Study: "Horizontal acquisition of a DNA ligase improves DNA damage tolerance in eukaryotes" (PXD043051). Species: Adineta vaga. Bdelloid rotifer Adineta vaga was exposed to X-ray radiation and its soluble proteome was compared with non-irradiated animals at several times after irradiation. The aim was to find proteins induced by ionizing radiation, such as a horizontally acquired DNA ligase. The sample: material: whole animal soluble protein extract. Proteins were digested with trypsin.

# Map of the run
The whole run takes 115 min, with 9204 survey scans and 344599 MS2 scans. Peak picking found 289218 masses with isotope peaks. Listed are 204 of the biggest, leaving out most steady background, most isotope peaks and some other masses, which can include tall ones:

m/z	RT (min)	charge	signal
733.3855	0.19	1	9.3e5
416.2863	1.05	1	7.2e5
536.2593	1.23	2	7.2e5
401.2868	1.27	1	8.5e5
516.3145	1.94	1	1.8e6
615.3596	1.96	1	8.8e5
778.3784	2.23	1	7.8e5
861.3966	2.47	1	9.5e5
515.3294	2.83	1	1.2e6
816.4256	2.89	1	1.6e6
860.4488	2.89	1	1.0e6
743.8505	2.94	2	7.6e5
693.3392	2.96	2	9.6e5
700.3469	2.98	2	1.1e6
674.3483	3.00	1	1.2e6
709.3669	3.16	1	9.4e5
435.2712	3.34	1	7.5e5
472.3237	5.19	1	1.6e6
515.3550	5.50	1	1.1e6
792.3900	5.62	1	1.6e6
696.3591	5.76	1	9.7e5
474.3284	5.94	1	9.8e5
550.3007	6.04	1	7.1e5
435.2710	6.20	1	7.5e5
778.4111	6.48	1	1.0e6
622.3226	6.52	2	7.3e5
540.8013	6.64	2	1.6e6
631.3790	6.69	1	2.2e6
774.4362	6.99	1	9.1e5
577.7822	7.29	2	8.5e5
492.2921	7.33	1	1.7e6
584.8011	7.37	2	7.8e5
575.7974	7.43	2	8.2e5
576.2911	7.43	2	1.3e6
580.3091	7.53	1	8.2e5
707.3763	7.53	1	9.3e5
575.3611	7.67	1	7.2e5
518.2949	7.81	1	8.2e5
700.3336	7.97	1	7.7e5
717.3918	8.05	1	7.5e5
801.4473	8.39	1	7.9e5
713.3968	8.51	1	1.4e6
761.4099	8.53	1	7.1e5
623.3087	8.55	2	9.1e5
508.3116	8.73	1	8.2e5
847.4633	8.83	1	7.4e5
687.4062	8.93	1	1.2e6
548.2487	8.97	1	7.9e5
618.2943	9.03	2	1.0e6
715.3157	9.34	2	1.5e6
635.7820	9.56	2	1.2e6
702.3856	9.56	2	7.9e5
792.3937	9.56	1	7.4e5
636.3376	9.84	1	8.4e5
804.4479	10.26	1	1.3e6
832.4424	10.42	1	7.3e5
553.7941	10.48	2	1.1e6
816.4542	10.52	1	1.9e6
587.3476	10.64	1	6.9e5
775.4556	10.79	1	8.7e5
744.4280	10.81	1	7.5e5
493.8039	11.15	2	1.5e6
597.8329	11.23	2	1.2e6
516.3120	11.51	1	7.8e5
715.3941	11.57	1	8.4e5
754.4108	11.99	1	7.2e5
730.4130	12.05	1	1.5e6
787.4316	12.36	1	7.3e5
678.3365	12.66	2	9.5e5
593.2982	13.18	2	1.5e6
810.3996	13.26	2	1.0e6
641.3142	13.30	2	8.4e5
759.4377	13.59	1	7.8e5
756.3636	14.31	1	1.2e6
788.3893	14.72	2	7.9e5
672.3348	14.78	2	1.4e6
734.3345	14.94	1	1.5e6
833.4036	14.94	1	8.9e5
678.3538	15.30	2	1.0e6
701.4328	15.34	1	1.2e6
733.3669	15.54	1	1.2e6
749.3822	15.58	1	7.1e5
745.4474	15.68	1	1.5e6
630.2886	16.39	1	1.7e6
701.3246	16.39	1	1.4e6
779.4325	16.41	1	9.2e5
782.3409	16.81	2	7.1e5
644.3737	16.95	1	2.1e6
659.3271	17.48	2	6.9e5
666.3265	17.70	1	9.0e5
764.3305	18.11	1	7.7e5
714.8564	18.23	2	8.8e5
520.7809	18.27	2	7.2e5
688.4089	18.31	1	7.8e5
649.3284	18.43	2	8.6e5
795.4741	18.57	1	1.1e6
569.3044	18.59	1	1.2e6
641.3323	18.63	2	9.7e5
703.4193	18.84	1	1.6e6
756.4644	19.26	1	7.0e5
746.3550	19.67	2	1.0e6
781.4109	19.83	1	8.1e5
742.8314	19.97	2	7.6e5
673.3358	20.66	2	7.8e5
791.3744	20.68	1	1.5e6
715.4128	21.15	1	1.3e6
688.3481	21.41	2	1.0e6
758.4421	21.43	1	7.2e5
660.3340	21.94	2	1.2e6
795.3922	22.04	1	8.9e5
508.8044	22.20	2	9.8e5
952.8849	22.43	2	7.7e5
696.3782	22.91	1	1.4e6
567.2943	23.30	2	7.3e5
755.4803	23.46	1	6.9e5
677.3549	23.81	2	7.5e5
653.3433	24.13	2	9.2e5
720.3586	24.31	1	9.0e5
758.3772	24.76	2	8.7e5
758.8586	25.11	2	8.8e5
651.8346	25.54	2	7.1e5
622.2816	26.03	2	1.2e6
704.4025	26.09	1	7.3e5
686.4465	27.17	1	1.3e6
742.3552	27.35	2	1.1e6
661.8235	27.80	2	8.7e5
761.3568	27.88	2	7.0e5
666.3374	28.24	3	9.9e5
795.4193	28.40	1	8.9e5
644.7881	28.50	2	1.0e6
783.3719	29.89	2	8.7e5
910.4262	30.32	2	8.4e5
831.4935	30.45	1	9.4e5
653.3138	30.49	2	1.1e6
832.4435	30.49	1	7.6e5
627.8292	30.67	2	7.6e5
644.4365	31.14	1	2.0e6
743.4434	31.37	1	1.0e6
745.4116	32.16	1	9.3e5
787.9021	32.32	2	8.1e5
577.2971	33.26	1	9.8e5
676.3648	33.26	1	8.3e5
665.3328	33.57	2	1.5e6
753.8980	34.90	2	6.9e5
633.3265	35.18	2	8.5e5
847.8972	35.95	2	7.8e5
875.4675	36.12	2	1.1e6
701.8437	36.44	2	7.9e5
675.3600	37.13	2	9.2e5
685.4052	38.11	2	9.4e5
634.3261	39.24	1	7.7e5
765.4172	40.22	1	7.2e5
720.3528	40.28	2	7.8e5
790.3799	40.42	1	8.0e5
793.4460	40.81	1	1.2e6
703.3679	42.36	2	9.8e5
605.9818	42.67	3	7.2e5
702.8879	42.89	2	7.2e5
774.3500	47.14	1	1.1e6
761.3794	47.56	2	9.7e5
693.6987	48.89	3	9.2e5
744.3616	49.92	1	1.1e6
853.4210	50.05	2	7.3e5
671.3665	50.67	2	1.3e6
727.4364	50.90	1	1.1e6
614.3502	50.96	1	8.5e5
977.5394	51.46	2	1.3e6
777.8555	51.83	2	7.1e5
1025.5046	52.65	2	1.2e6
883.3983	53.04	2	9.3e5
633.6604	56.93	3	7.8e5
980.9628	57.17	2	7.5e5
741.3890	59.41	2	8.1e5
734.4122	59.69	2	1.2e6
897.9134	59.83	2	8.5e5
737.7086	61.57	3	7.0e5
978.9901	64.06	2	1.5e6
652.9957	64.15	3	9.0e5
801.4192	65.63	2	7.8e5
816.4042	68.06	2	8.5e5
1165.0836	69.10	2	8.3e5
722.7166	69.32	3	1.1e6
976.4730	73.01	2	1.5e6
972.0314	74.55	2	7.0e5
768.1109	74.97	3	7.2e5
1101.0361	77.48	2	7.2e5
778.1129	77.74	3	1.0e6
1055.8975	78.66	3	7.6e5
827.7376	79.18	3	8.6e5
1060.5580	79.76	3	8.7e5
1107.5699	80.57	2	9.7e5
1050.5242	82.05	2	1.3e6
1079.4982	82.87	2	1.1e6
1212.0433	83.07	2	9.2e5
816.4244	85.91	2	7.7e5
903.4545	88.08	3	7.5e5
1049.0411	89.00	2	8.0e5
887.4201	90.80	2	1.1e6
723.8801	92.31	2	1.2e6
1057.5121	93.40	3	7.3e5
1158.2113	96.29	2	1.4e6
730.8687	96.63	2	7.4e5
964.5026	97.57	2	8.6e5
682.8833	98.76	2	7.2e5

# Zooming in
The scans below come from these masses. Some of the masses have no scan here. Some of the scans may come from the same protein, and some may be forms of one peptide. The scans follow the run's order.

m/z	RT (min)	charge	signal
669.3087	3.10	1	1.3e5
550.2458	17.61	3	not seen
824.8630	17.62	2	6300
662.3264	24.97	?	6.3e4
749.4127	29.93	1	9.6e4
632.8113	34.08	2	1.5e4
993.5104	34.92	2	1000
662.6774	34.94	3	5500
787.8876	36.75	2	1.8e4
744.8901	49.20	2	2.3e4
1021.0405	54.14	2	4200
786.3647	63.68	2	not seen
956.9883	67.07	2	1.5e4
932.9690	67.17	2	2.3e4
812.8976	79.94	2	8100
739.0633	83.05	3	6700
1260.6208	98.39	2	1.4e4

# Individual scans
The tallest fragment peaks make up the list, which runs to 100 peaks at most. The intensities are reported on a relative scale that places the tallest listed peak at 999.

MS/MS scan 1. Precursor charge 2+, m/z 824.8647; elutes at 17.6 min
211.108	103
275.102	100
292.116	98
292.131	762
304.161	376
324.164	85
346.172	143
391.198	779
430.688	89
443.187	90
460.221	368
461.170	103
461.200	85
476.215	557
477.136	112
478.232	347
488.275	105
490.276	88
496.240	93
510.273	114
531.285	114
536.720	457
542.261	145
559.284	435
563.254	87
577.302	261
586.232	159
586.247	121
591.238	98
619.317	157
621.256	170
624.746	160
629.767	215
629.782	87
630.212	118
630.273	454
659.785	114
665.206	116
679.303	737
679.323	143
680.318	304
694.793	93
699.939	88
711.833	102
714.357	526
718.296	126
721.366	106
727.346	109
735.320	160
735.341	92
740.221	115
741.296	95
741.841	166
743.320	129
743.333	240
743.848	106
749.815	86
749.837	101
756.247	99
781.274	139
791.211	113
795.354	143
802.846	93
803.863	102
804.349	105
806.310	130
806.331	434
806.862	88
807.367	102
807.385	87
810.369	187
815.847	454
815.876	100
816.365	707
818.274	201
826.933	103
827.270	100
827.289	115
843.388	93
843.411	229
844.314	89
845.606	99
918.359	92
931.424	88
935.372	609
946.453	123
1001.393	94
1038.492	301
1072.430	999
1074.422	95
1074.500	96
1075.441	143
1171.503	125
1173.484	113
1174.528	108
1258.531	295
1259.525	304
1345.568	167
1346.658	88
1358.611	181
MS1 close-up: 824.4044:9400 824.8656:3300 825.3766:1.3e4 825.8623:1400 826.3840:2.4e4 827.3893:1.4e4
Interpretation: YQVSVHETNDGDER (confidence 0.99)
Identified fragments:
ion	m/z
b2-NH3	275.102
b2	292.131
y2	304.161
b3	391.198
b4-H2O	460.221
b4-NH3	461.200
y4	476.215
b4	478.232
y9++	536.720
b5-H2O	559.284
b5	577.302
y10++	586.247
y5	591.238
y11-NH3++	621.256
y11++	629.767
y12++	679.303
b6	714.357
y13++	743.333
y7	806.331
parent-H2O++	815.847
b7	843.411
y8-NH3	918.359
y8	935.372
y9	1072.430
y10	1171.503
y11	1258.531
y11 isotope	1259.525
b12	1345.568

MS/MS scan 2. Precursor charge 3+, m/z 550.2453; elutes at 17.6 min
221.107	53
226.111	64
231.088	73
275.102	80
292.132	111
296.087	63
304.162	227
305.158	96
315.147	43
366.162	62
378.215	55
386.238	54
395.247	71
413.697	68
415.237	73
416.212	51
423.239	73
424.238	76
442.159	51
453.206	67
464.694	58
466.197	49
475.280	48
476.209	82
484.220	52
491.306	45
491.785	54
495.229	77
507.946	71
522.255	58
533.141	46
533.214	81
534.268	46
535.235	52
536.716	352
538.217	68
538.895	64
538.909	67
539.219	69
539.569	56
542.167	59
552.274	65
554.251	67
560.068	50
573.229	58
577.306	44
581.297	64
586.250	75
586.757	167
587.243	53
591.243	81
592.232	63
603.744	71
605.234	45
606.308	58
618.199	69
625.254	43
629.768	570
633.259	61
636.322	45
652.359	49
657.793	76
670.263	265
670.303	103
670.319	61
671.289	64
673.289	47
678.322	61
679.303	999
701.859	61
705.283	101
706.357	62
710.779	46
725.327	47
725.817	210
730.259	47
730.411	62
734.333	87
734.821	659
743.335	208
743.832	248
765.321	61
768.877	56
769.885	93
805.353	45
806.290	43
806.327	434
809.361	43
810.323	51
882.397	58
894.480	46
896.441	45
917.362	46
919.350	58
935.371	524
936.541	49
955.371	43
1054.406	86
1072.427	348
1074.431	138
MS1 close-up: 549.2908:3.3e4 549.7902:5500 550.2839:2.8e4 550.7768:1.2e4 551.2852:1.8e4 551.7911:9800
Same neutral mass as scan 1, at another charge and at about the same time. Recurring here: scan 1's y7, y8, y9, y9++, y10++, y11++, y12++ and y13++.
Interpretation: YQVSVHETNDGDER (confidence 0.99)
Identified fragments:
ion	m/z
b2-NH3	275.102
b2	292.132
y2	304.162
b7-NH3++	413.697
y12+++	453.206
y4	476.209
y9++	536.716
y5-H2O	573.229
b5	577.306
y10++	586.250
y5	591.243
y11++	629.768
y12-H2O++	670.303
b12++	673.289
y12++	679.303
y6	705.283
y13-H2O++	734.333
y13-NH3++	734.821
y13++	743.335
y13++ isotope	743.832
y7	806.327
y8-H2O	917.362
y8	935.371
y9-H2O	1054.406
y9	1072.427

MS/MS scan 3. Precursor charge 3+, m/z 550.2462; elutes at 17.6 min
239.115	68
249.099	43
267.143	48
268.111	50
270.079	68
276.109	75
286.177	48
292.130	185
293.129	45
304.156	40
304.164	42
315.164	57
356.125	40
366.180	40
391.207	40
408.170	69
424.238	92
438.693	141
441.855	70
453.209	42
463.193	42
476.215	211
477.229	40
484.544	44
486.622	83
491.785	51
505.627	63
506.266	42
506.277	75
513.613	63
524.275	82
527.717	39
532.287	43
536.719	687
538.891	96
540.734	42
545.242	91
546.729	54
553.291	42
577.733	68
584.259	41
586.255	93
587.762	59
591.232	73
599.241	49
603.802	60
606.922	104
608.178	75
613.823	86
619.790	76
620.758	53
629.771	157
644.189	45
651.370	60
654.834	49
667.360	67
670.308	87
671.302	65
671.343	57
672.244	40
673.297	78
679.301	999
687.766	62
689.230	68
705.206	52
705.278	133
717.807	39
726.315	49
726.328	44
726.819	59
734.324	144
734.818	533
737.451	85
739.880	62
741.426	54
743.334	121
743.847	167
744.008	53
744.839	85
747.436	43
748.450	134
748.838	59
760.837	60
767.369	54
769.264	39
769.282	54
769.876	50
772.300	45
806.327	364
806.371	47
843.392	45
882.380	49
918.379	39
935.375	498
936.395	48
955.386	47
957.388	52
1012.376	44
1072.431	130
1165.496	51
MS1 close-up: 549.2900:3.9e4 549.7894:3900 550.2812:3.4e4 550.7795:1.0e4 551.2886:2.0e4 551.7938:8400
Same neutral mass as scan 1, at another charge and at about the same time. Recurring here: that scan's y7, y8, y9, y9++, y10++, y11++, y12++ and y13++.
Interpretation: YQVSVHETNDGDER (confidence 0.99)
Identified fragments:
ion	m/z
VSV internal	286.177
b2	292.130
y2	304.164
QVS internal	315.164
VHE internal	366.180
SVHE internal	453.209
y4	476.215
y9-H2O++	527.717
y9++	536.719
y10-NH3++	577.733
y10++	586.255
y5	591.232
y11-H2O++	620.758
y11++	629.771
y12-H2O++	670.308
b12++	673.297
y12++	679.301
y6	705.278
y13-H2O++	734.324
y13-NH3++	734.818
y13++	743.334
y7	806.327
b7	843.392
y8	935.375
y9	1072.431

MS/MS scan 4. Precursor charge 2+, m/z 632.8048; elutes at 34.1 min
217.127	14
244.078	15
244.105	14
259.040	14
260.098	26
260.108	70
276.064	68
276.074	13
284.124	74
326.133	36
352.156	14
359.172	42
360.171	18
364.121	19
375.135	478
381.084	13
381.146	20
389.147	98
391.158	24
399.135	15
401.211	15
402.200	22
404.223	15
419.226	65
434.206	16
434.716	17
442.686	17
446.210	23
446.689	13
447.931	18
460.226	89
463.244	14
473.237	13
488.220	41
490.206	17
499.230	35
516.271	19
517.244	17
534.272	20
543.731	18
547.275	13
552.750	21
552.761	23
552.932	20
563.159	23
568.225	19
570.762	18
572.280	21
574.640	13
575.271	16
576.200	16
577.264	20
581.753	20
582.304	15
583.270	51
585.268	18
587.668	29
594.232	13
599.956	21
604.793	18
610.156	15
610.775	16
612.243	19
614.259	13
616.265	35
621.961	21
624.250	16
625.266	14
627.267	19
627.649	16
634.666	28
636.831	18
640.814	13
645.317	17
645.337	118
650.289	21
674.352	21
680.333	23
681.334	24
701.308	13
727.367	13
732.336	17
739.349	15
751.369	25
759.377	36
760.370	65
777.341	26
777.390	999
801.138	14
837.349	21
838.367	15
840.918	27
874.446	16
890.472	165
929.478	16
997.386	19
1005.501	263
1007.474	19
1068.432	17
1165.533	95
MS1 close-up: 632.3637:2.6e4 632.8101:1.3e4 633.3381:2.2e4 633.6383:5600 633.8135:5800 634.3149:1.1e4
Interpretation: VC[Carbamidomethyl]DIPFNSANK (confidence 0.99)
Identified fragments:
ion	m/z
b2	260.108
C[Carbamidomethyl]D internal	276.064
PFN internal	359.172
b3	375.135
C[Carbamidomethyl]DI internal	389.147
y4-H2O	401.211
y4-NH3	402.200
y4	419.226
a4	460.226
DIPF internal	473.237
b4	488.220
PFNSA internal	517.244
y10++	583.270
b5	585.268
y6	680.333
b6	732.336
y7-H2O	759.377
y7-NH3	760.370
y7	777.390
y8	890.472
y9	1005.501
y10	1165.533

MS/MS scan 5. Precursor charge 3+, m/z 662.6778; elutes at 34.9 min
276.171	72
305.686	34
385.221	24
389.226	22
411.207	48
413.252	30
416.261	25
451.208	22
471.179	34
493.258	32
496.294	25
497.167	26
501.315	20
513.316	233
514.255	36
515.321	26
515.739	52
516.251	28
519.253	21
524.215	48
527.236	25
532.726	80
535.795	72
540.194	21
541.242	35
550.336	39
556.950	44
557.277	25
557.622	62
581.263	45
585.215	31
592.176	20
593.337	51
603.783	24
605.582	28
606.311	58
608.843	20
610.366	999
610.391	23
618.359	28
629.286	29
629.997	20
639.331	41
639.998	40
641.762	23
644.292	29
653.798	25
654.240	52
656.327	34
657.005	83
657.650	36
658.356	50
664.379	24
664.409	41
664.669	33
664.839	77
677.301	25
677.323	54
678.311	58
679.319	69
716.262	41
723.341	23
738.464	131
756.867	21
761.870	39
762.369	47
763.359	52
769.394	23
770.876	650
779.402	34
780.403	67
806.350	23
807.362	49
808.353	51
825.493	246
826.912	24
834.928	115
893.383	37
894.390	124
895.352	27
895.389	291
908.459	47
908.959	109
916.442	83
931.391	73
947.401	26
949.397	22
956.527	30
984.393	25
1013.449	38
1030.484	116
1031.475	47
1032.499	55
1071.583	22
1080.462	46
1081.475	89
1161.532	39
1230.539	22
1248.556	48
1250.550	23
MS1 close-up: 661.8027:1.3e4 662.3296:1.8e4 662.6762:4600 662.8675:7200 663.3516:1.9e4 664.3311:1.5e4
Interpretation: AVFKPDEENMSKPPLQR (confidence 0.99)
Identified fragments:
ion	m/z
FK internal	276.171
y5++	305.686
y7++	413.252
y3	416.261
y4-NH3	496.294
y4	513.316
b9++	515.739
y9++	535.795
y14+++	556.950
b10++	581.263
PDEEN internal	585.215
y5-NH3	593.337
y5	610.366
y11-NH3++	656.327
parent-NH3+++	657.005
b6	658.356
y11++	664.839
y6	738.464
y13-H2O++	761.870
y13-NH3++	762.369
b7-H2O	769.394
y13++	770.876
y7	825.493
y14++	834.928
y15++	908.459
b8	916.442
y8	956.527
b9-NH3	1013.449
b9	1030.484
b10	1161.532
b11-H2O	1230.539
b11	1248.556

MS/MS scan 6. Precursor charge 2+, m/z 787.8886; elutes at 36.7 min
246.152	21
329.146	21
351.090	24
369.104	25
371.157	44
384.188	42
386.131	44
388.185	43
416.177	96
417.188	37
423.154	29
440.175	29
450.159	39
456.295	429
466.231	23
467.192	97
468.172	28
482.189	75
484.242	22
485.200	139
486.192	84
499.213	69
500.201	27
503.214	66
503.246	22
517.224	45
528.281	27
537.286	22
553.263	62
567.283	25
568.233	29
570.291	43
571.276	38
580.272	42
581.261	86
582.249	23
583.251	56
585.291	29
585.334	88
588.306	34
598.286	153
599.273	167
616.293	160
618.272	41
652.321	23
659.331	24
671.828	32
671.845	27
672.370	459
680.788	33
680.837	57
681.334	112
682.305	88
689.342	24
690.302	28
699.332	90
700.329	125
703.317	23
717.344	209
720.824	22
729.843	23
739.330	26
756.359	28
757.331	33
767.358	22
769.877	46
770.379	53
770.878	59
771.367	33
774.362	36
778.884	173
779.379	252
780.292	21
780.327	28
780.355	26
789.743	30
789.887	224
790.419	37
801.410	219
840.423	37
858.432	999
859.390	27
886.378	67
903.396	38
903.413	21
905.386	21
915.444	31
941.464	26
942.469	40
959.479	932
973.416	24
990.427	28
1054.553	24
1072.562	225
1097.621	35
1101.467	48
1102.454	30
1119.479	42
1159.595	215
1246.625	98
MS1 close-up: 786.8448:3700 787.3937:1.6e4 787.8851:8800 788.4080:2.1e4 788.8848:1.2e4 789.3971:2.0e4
Interpretation: VDNSSLTGESEPLAR (confidence 0.99)
Identified fragments:
ion	m/z
y2	246.152
b3	329.146
a4	388.185
b4	416.177
y4	456.295
b5-H2O	485.200
b5	503.214
y5	585.334
b6-H2O	598.286
b6-NH3	599.273
b6	616.293
y13-H2O++	671.828
y6	672.370
y13++	680.837
a7	689.342
b7-H2O	699.332
b7	717.344
y14-NH3++	729.843
b8-H2O	756.359
b8-NH3	757.331
b8	774.362
parent-H2O++	778.884
parent-NH3++	779.379
y7	801.410
y8-H2O	840.423
y8	858.432
b9-NH3	886.378
b9	903.413
y9-H2O	941.464
y9	959.479
b10-NH3	973.416
b10	990.427
y10-H2O	1054.553
y10	1072.562
b11-H2O	1101.467
b11-NH3	1102.454
b11	1119.479
y11	1159.595
y12	1246.625

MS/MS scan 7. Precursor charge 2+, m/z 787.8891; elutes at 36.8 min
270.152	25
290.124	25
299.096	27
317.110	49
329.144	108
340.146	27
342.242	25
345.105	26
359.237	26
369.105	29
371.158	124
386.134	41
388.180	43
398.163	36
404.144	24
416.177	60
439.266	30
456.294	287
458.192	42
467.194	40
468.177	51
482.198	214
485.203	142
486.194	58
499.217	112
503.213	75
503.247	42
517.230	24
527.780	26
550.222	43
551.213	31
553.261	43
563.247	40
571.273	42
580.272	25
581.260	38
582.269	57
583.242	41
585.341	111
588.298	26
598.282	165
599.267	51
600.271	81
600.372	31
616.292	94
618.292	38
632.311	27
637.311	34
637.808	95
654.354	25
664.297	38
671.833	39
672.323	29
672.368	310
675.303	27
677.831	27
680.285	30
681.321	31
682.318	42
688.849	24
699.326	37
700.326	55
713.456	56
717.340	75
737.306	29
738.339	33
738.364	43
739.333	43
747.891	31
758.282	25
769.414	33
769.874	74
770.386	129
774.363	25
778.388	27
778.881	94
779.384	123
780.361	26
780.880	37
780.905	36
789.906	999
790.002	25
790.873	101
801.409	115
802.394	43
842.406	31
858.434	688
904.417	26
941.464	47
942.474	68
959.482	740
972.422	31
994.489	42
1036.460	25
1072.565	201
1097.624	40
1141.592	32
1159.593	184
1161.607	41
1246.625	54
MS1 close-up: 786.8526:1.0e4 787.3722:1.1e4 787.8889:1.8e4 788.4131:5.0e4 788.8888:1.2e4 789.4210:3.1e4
Same precursor as scan 6 and at about the same time. Shared peaks include scan 6's y5, y6, y7, y8, y9, y10, y11 and y12.
Interpretation: VDNSSLTGESEPLAR (confidence 0.99)
Identified fragments:
ion	m/z
DNS-H2O internal	299.096
DNS internal	317.110
b3	329.144
y3	359.237
a4	388.180
b4-H2O	398.163
DNSS internal	404.144
b4	416.177
y4-NH3	439.266
y4	456.294
b5-H2O	485.203
b5	503.213
y10-H2O++	527.780
y5	585.341
a6	588.298
b6-H2O	598.282
b6-NH3	599.267
b6	616.292
y6-H2O	654.354
y13-H2O++	671.833
y13-NH3++	672.323
y6	672.368
b7-H2O	699.326
b7-NH3	700.326
b7	717.340
y14++	738.364
b8	774.363
parent-H2O++	778.881
parent-NH3++	779.384
y7	801.409
y8	858.434
y9-H2O	941.464
y9	959.482
b10-H2O	972.422
y10	1072.565
y11-H2O	1141.592
y11	1159.593
y12	1246.625

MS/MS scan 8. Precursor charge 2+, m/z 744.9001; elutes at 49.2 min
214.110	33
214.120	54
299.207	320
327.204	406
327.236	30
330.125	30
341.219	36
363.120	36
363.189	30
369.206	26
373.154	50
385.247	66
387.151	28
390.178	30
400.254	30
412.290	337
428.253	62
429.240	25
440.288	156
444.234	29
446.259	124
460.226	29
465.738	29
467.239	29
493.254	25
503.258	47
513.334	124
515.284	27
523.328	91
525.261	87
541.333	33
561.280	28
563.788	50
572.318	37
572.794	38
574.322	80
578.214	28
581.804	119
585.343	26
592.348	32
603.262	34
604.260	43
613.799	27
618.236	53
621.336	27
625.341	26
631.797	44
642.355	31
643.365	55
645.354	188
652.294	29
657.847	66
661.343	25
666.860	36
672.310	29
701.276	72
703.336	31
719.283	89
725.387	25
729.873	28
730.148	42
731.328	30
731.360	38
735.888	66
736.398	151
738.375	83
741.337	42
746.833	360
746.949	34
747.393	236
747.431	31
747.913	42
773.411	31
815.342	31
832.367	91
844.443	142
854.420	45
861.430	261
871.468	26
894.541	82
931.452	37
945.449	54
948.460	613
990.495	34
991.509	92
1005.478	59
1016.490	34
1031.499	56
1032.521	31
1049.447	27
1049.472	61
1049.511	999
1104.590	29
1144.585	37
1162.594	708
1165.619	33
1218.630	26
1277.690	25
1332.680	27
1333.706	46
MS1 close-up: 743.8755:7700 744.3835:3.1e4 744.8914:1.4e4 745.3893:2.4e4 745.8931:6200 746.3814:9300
Interpretation: GVGIITSDTAQDLAK (confidence 0.99)
Identified fragments:
ion	m/z
b3	214.120
a4	299.207
b4	327.204
GIIT internal	385.247
a5	412.290
y4-H2O	428.253
y4-NH3	429.240
b5	440.288
y4	446.259
y9-H2O++	465.738
b6-H2O	523.328
y10++	525.261
b6	541.333
y11-H2O++	572.794
y5	574.322
y11++	581.804
y6	645.354
y13-H2O++	657.847
y13++	666.860
b8-H2O	725.387
parent-H2O++	735.888
parent-NH3++	736.398
b9	844.443
y8	861.430
y9-NH3	931.452
y9	948.460
y10-H2O	1031.499
y10	1049.511
y11-H2O	1144.585
y11	1162.594
y13	1332.680

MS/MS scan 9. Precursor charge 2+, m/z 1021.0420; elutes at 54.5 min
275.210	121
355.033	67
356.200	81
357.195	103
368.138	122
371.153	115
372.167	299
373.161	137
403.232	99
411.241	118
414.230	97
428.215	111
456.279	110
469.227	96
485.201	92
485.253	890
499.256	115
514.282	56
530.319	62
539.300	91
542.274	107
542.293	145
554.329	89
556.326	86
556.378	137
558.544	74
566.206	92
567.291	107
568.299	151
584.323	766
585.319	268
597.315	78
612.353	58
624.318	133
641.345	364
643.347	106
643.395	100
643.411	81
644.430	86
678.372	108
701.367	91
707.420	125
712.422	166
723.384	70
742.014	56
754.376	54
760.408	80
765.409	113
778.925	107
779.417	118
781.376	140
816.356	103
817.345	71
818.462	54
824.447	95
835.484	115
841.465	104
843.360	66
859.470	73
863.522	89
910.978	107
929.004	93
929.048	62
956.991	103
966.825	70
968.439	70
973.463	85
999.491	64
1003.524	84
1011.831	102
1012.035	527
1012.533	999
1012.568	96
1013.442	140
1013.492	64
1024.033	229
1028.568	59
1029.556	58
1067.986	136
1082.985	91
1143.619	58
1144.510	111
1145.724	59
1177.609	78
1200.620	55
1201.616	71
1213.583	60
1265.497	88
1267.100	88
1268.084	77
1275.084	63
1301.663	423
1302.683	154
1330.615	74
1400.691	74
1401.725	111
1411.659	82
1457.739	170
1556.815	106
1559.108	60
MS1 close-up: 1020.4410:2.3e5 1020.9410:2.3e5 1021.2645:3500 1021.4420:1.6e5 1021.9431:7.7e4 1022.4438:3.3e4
Interpretation: QGWIVGVTGDGVNDSPALKK (confidence 0.99)
Identified fragments:
ion	m/z
y2	275.210
DSPA internal	371.153
b3	372.167
b4	485.253
a5	556.326
y5	556.378
b5-NH3	567.291
b5	584.323
b6-NH3	624.318
b6	641.345
y6	643.411
b7-NH3	723.384
y16++	778.925
b8	841.465
parent-H2O++	1012.035
parent-NH3++	1012.533
b10	1013.492
y10	1028.568
y11	1143.619
y12	1200.620
y12 isotope	1201.616
y13	1301.663
y15	1457.739
y16	1556.815

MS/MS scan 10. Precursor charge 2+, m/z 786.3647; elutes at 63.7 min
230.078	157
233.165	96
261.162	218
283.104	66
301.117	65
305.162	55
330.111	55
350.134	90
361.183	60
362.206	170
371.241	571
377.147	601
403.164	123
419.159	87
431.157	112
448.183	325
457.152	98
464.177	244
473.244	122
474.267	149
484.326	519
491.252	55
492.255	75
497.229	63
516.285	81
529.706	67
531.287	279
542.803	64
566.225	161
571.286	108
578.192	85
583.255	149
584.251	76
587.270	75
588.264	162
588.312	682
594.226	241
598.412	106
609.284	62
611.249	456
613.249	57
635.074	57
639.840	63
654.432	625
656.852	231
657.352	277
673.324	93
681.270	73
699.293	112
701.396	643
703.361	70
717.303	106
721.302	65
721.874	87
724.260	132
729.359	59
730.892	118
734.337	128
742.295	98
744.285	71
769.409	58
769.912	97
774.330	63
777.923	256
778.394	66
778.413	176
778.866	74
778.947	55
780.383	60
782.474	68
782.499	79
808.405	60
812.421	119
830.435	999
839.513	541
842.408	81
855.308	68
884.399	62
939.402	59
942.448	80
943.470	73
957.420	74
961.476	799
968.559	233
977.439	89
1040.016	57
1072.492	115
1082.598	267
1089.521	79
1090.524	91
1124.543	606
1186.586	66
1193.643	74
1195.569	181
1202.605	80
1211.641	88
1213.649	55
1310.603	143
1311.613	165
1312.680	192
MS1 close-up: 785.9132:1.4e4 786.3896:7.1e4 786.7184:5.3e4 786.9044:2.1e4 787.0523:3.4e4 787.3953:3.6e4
Interpretation: FNDAYMELGGLGER (confidence 0.99)
Identified fragments:
ion	m/z
NDA internal	301.117
DAY internal	350.134
y3	361.183
b3	377.147
b4-NH3	431.157
b4	448.183
NDAY internal	464.177
y4	474.267
y5	531.287
y6-NH3	571.286
a5	583.255
y6	588.312
b5-NH3	594.226
b5	611.249
y7	701.396
b6	742.295
y8-H2O	812.421
y8	830.435
y9-H2O	943.470
y9	961.476
y10	1124.543
y11	1195.569
y12	1310.603
y12 isotope	1311.613
Probably mixed in: LFTENEGQGLLPVR, 2+, precursor 786.92. Ions: b2 261.162, b3 362.206, y3 371.241, y4 484.326, b4 491.252, y6 654.432, b6 734.337, y8 839.513, y9 968.559, y10 1082.598, b10 1089.521, b11 1202.605, y11 1211.641, y12 1312.680

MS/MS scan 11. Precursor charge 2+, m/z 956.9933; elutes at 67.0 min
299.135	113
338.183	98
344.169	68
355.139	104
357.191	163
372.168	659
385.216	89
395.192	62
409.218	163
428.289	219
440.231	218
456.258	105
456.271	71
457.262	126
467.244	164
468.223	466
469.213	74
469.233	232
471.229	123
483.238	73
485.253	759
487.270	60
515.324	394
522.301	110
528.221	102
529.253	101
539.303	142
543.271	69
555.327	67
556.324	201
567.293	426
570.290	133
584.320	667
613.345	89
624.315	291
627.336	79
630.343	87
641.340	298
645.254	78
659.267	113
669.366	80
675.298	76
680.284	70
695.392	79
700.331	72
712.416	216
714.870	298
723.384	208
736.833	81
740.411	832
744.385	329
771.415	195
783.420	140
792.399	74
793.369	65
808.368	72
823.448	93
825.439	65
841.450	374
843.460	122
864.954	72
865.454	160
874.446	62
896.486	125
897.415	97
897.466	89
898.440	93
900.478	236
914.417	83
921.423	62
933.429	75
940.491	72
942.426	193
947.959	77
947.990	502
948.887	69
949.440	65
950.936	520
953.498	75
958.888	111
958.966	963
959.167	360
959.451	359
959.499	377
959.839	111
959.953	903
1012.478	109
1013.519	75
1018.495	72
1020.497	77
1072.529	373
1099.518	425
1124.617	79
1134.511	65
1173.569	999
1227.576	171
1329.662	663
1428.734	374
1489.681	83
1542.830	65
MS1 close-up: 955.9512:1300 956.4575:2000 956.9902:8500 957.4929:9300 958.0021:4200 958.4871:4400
Relative to scan 9, this peptide measures about 128.10 Da lighter. The peaks in common include scan 9's b3, b4, b5, b6 and b8. Shifted by that mass: that scan's y5 to 428.289 (y4 here), y6 to 515.324 (y5 here), y10 to 900.478 (y9 here), y12 to 1072.529 (y11 here), y13 to 1173.569 (y12 here).
Interpretation: QGWIVGVTGDGVNDSPALK (confidence 0.99)
Identified fragments:
ion	m/z
a3	344.169
b3-NH3	355.139
GWI internal	357.191
b3	372.168
y4	428.289
GWIV internal	456.258
b4-H2O	467.244
b4-NH3	468.223
b4	485.253
y5	515.324
a5	556.324
b5-NH3	567.293
b5	584.320
a6	613.345
b6-NH3	624.315
y6	630.343
b6	641.340
a7	712.416
y15++	714.870
b7-NH3	723.384
b7	740.411
y7	744.385
y16++	771.415
b8-H2O	823.448
y8-H2O	825.439
b8	841.450
y8	843.460
y9	900.478
parent-H2O++	947.990
b10	1013.519
y11	1072.529
y12	1173.569
y14	1329.662
y15	1428.734

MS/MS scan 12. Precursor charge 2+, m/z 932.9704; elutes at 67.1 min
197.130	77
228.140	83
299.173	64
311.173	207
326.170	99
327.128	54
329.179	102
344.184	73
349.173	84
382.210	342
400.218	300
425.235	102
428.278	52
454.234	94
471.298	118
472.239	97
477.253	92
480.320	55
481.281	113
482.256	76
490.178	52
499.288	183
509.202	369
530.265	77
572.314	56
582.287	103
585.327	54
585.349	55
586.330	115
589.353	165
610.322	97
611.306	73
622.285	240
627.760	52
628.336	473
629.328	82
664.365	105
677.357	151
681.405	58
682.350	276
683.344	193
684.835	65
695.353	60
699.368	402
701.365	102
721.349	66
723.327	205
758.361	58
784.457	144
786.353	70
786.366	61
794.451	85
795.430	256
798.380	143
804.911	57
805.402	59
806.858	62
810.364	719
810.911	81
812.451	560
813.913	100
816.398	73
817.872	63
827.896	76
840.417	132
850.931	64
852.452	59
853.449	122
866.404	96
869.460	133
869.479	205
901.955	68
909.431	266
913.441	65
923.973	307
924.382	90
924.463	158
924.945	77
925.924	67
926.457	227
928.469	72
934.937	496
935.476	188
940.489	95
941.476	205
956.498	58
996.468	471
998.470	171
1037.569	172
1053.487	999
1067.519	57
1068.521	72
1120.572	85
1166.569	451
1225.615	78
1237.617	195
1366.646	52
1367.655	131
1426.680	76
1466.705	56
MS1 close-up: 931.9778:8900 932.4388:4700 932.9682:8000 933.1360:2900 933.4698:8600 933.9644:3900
Interpretation: NLTAVEALGSVSTIC[Carbamidomethyl]SDK (confidence 0.99)
Identified fragments:
ion	m/z
b3-H2O	311.173
b3	329.179
y3	349.173
b4-H2O	382.210
b4	400.218
b5-H2O	481.281
b5-NH3	482.256
b5	499.288
y4	509.202
b6-H2O	610.322
b6-NH3	611.306
y5	622.285
b6	628.336
b7-NH3	682.350
b7	699.368
y6	723.327
a8	784.457
b8-H2O	794.451
b8-NH3	795.430
y7	810.364
b8	812.451
b9-NH3	852.452
b9	869.479
y8	909.431
parent-H2O++	923.973
parent-NH3++	924.463
b10	956.498
y9	996.468
b11-H2O	1037.569
y10	1053.487
y11	1166.569
y12	1237.617
y13	1366.646

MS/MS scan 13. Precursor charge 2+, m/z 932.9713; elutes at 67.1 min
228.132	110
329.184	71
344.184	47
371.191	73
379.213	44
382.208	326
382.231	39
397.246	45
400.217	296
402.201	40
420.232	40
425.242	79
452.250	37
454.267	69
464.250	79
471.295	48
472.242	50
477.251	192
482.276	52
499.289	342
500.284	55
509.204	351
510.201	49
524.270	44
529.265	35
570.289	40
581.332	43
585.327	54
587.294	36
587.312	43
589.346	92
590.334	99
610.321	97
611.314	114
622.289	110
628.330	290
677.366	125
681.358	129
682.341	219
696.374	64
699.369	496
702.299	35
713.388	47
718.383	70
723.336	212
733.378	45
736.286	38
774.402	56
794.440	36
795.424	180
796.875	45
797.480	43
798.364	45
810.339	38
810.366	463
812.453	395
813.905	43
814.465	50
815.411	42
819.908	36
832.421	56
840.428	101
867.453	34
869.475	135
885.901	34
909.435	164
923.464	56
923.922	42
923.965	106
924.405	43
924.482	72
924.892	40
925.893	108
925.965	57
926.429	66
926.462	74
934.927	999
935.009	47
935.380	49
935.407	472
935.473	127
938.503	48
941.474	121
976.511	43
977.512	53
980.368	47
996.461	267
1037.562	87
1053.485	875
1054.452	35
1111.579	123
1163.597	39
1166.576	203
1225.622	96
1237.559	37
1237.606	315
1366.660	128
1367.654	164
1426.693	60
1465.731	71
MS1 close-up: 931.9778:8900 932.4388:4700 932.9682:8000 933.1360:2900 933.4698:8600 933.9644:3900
Same precursor as scan 12 and at about the same time. The peaks in common include scan 12's y6, y7, y8, y9, y10, y11, y12 and y13.
Interpretation: NLTAVEALGSVSTIC[Carbamidomethyl]SDK (confidence 0.99)
Identified fragments:
ion	m/z
b2	228.132
b3	329.184
AVEA internal	371.191
b4-H2O	382.208
b4	400.217
a5	471.295
b5	499.289
y4	509.204
b6-H2O	610.321
b6-NH3	611.314
y5	622.289
b6	628.330
b7-H2O	681.358
b7-NH3	682.341
b7	699.369
y6	723.336
b8-H2O	794.440
b8-NH3	795.424
y7	810.366
b8	812.453
b9	869.475
y8	909.435
parent-H2O++	923.965
b10-H2O	938.503
y9	996.461
b11-H2O	1037.562
y10	1053.485
y11	1166.576
y12	1237.606
y13	1366.660
y13 isotope	1367.654
y14	1465.731

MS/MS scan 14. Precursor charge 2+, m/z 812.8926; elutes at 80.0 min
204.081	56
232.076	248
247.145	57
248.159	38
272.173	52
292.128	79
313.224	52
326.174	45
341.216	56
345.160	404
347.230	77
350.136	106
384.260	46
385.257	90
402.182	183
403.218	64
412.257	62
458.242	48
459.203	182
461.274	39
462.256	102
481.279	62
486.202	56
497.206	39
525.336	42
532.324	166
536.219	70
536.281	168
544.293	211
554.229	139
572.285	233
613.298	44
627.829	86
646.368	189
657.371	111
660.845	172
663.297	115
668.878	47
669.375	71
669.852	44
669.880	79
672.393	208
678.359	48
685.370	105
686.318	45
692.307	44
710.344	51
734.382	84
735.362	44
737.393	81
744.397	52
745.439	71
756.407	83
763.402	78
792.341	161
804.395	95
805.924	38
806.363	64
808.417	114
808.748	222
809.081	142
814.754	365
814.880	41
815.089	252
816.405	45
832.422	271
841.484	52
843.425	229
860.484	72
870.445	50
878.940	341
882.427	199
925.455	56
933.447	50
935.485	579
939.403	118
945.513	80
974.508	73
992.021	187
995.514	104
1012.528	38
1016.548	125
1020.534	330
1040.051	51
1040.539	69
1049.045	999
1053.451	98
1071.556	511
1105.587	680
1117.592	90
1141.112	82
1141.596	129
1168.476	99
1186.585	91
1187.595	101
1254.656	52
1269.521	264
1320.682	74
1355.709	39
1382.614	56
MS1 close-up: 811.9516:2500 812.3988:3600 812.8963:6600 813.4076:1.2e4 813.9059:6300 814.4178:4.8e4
Interpretation: GFSFDPDNVNFPLR (confidence 0.90)
Identified fragments:
ion	m/z
b3	292.128
y3	385.257
y4	532.324
b5-H2O	536.219
y9++	536.281
b5	554.229
y5	646.368
y6	745.439
y8	974.508
y9	1071.556
y10	1186.585
y10 isotope	1187.595

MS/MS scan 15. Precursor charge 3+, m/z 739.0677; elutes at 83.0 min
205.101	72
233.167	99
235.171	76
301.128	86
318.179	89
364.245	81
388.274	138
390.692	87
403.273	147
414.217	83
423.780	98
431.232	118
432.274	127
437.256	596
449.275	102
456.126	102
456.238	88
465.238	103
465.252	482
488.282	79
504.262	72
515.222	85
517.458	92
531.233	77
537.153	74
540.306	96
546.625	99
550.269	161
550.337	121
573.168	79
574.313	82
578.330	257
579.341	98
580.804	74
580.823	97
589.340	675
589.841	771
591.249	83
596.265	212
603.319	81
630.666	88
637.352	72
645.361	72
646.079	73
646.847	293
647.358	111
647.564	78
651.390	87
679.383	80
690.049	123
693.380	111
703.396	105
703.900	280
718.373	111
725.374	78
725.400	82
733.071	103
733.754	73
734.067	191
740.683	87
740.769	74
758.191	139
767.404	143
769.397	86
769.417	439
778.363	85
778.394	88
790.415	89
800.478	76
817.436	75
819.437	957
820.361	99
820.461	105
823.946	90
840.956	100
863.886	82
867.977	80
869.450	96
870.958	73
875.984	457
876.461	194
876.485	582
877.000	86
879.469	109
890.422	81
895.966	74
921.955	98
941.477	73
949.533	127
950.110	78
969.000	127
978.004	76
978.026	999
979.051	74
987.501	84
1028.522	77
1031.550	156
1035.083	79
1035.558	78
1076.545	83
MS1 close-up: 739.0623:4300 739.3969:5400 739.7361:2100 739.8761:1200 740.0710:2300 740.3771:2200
Interpretation: FLGFITMIDPPRPGVADAVAK (confidence 0.90)
Identified fragments:
ion	m/z
a2	233.167
b3	318.179
a4	437.256
b4	465.252
a5	550.337
y6	574.313
b5	578.330
y12-NH3++	580.823
y12++	589.340
y12++ isotope	589.841
y13++	646.847
a6	651.390
b6	679.383
y20+++	690.049
y14++	703.396
parent-H2O+++	733.071
y16++	819.437
y17++	875.984
y17++ isotope	876.485
b18-NH3++	941.477
y19++	978.026

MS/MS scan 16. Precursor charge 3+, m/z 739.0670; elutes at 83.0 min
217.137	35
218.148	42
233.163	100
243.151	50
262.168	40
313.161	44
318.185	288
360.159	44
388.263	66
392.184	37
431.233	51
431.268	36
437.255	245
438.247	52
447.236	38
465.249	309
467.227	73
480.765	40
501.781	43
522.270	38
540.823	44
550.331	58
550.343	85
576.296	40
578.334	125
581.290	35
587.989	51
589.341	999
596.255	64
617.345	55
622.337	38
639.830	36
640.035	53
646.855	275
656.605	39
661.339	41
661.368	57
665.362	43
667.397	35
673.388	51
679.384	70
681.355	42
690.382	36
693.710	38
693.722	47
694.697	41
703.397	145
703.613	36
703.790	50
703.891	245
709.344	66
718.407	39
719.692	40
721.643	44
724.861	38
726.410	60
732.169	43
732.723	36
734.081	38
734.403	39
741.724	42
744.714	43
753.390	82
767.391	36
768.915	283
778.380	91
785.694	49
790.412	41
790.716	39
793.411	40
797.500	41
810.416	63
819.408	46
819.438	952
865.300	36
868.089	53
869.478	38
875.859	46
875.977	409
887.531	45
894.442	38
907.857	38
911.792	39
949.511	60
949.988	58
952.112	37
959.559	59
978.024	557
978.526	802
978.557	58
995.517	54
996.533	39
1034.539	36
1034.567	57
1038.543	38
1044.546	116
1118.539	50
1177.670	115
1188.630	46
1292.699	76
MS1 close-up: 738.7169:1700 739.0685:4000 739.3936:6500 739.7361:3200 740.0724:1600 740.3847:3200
The same precursor as scan 15 and at about the same time. Shared peaks include scan 15's b5, b6, y12++, y13++, y14++, y16++, y17++ and y19++.
Interpretation: FLGFITMIDPPRPGVADAVAK (confidence 0.99)
Identified fragments:
ion	m/z
y2	218.148
a2	233.163
b2-H2O	243.151
b3	318.185
MID internal	360.159
y4	388.263
LGFI internal	431.268
a4	437.255
b4-H2O	447.236
b4	465.249
a5	550.343
b5	578.334
y12++	589.341
y13++	646.855
b6-H2O	661.368
y7	673.388
b6	679.384
y14++	703.397
b13-H2O++	734.403
y15++	768.915
b7	810.416
y16++	819.438
y17++	875.977
y18++	949.511
b18++	949.988
y19++	978.024
y19++ isotope	978.526
y20++	1034.567
b9	1038.543
y12	1177.670
y13	1292.699

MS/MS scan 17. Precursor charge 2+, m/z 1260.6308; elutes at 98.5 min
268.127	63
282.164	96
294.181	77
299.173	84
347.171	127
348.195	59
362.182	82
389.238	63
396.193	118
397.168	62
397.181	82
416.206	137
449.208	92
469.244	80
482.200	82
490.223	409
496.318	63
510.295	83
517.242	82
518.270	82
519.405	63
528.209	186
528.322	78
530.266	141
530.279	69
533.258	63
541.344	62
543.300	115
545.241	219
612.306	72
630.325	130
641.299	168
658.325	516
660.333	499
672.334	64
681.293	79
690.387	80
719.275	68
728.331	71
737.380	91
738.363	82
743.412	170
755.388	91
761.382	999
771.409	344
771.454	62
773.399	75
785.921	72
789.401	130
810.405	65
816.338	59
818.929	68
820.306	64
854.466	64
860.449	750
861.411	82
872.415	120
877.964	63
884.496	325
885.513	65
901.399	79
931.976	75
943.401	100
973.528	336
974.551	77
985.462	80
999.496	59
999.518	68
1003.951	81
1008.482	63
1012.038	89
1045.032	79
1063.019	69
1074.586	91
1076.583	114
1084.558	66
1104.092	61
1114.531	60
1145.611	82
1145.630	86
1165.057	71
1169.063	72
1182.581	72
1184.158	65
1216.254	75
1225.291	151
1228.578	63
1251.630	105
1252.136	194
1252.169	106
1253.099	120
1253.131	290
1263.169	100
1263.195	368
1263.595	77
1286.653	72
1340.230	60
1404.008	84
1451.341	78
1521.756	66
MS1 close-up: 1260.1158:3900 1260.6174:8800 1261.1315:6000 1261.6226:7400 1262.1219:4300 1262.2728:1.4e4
Interpretation: QVADMILLDDNFATIVTGIEEGR (confidence 0.99)
Identified fragments:
ion	m/z
b3	299.173
b4-H2O	396.193
b4-NH3	397.168
y4	490.223
a5	517.242
b5-NH3	528.209
b5	545.241
a6	630.325
b6-NH3	641.299
b6	658.325
y6	660.333
a7	743.412
y7	761.382
b7	771.409
y8	860.449
b8	884.496
y17++	931.976
y9	973.528
b9	999.518
y19-H2O++	1045.032
y10	1074.586
b10	1114.531
y11	1145.611
b11	1228.578
parent-H2O++	1251.630
parent-NH3++	1252.136
y14	1521.756

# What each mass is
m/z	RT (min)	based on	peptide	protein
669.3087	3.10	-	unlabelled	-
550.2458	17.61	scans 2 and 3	YQVSVHETNDGDER	Sodium/potassium-transporting ATPase subunit alpha (A0A814QFN6)
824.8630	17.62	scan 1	YQVSVHETNDGDER	Sodium/potassium-transporting ATPase subunit alpha (A0A814QFN6)
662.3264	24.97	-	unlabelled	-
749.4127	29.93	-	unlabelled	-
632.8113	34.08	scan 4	VC[Carbamidomethyl]DIPFNSANK	Sodium/potassium-transporting ATPase subunit alpha (A0A814QFN6)
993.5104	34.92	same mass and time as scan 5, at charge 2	AVFKPDEENMSKPPLQR	Sodium/potassium-transporting ATPase subunit alpha (A0A814QFN6)
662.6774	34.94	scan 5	AVFKPDEENMSKPPLQR	Sodium/potassium-transporting ATPase subunit alpha (A0A814QFN6)
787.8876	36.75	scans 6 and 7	VDNSSLTGESEPLAR	Sodium/potassium-transporting ATPase subunit alpha (A0A814QFN6)
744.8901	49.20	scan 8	GVGIITSDTAQDLAK	Sodium/potassium-transporting ATPase subunit alpha (A0A814QFN6)
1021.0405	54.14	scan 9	QGWIVGVTGDGVNDSPALKK	Sodium/potassium-transporting ATPase subunit alpha (A0A814QFN6)
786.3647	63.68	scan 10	FNDAYMELGGLGER	Sodium/potassium-transporting ATPase subunit alpha (A0A814QFN6)
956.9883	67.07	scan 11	QGWIVGVTGDGVNDSPALK	Sodium/potassium-transporting ATPase subunit alpha (A0A814QFN6)
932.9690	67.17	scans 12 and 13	NLTAVEALGSVSTIC[Carbamidomethyl]SDK	Sodium/potassium-transporting ATPase subunit alpha (A0A814QFN6)
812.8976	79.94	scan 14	GFSFDPDNVNFPLR	Sodium/potassium-transporting ATPase subunit alpha (A0A814QFN6)
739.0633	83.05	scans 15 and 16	FLGFITMIDPPRPGVADAVAK	Sodium/potassium-transporting ATPase subunit alpha (A0A814QFN6)
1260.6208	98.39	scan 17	QVADMILLDDNFATIVTGIEEGR	Sodium/potassium-transporting ATPase subunit alpha (A0A814QFN6)

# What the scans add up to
- Scans 1, 2, 3, 4, 5, 6, 7, 8, 9, 10, 11, 12, 13, 14, 15, 16 and 17: 12 peptides of Sodium/potassium-transporting ATPase subunit alpha (EDS130_LOCUS20958, A0A814QFN6, Adineta ricciae). These scans cover residues 269-283, 416-433, 504-520, 552-576, 612-625, 642-655, 659-679, 704-718, 780-799 and 816-838 of its 1095 residues.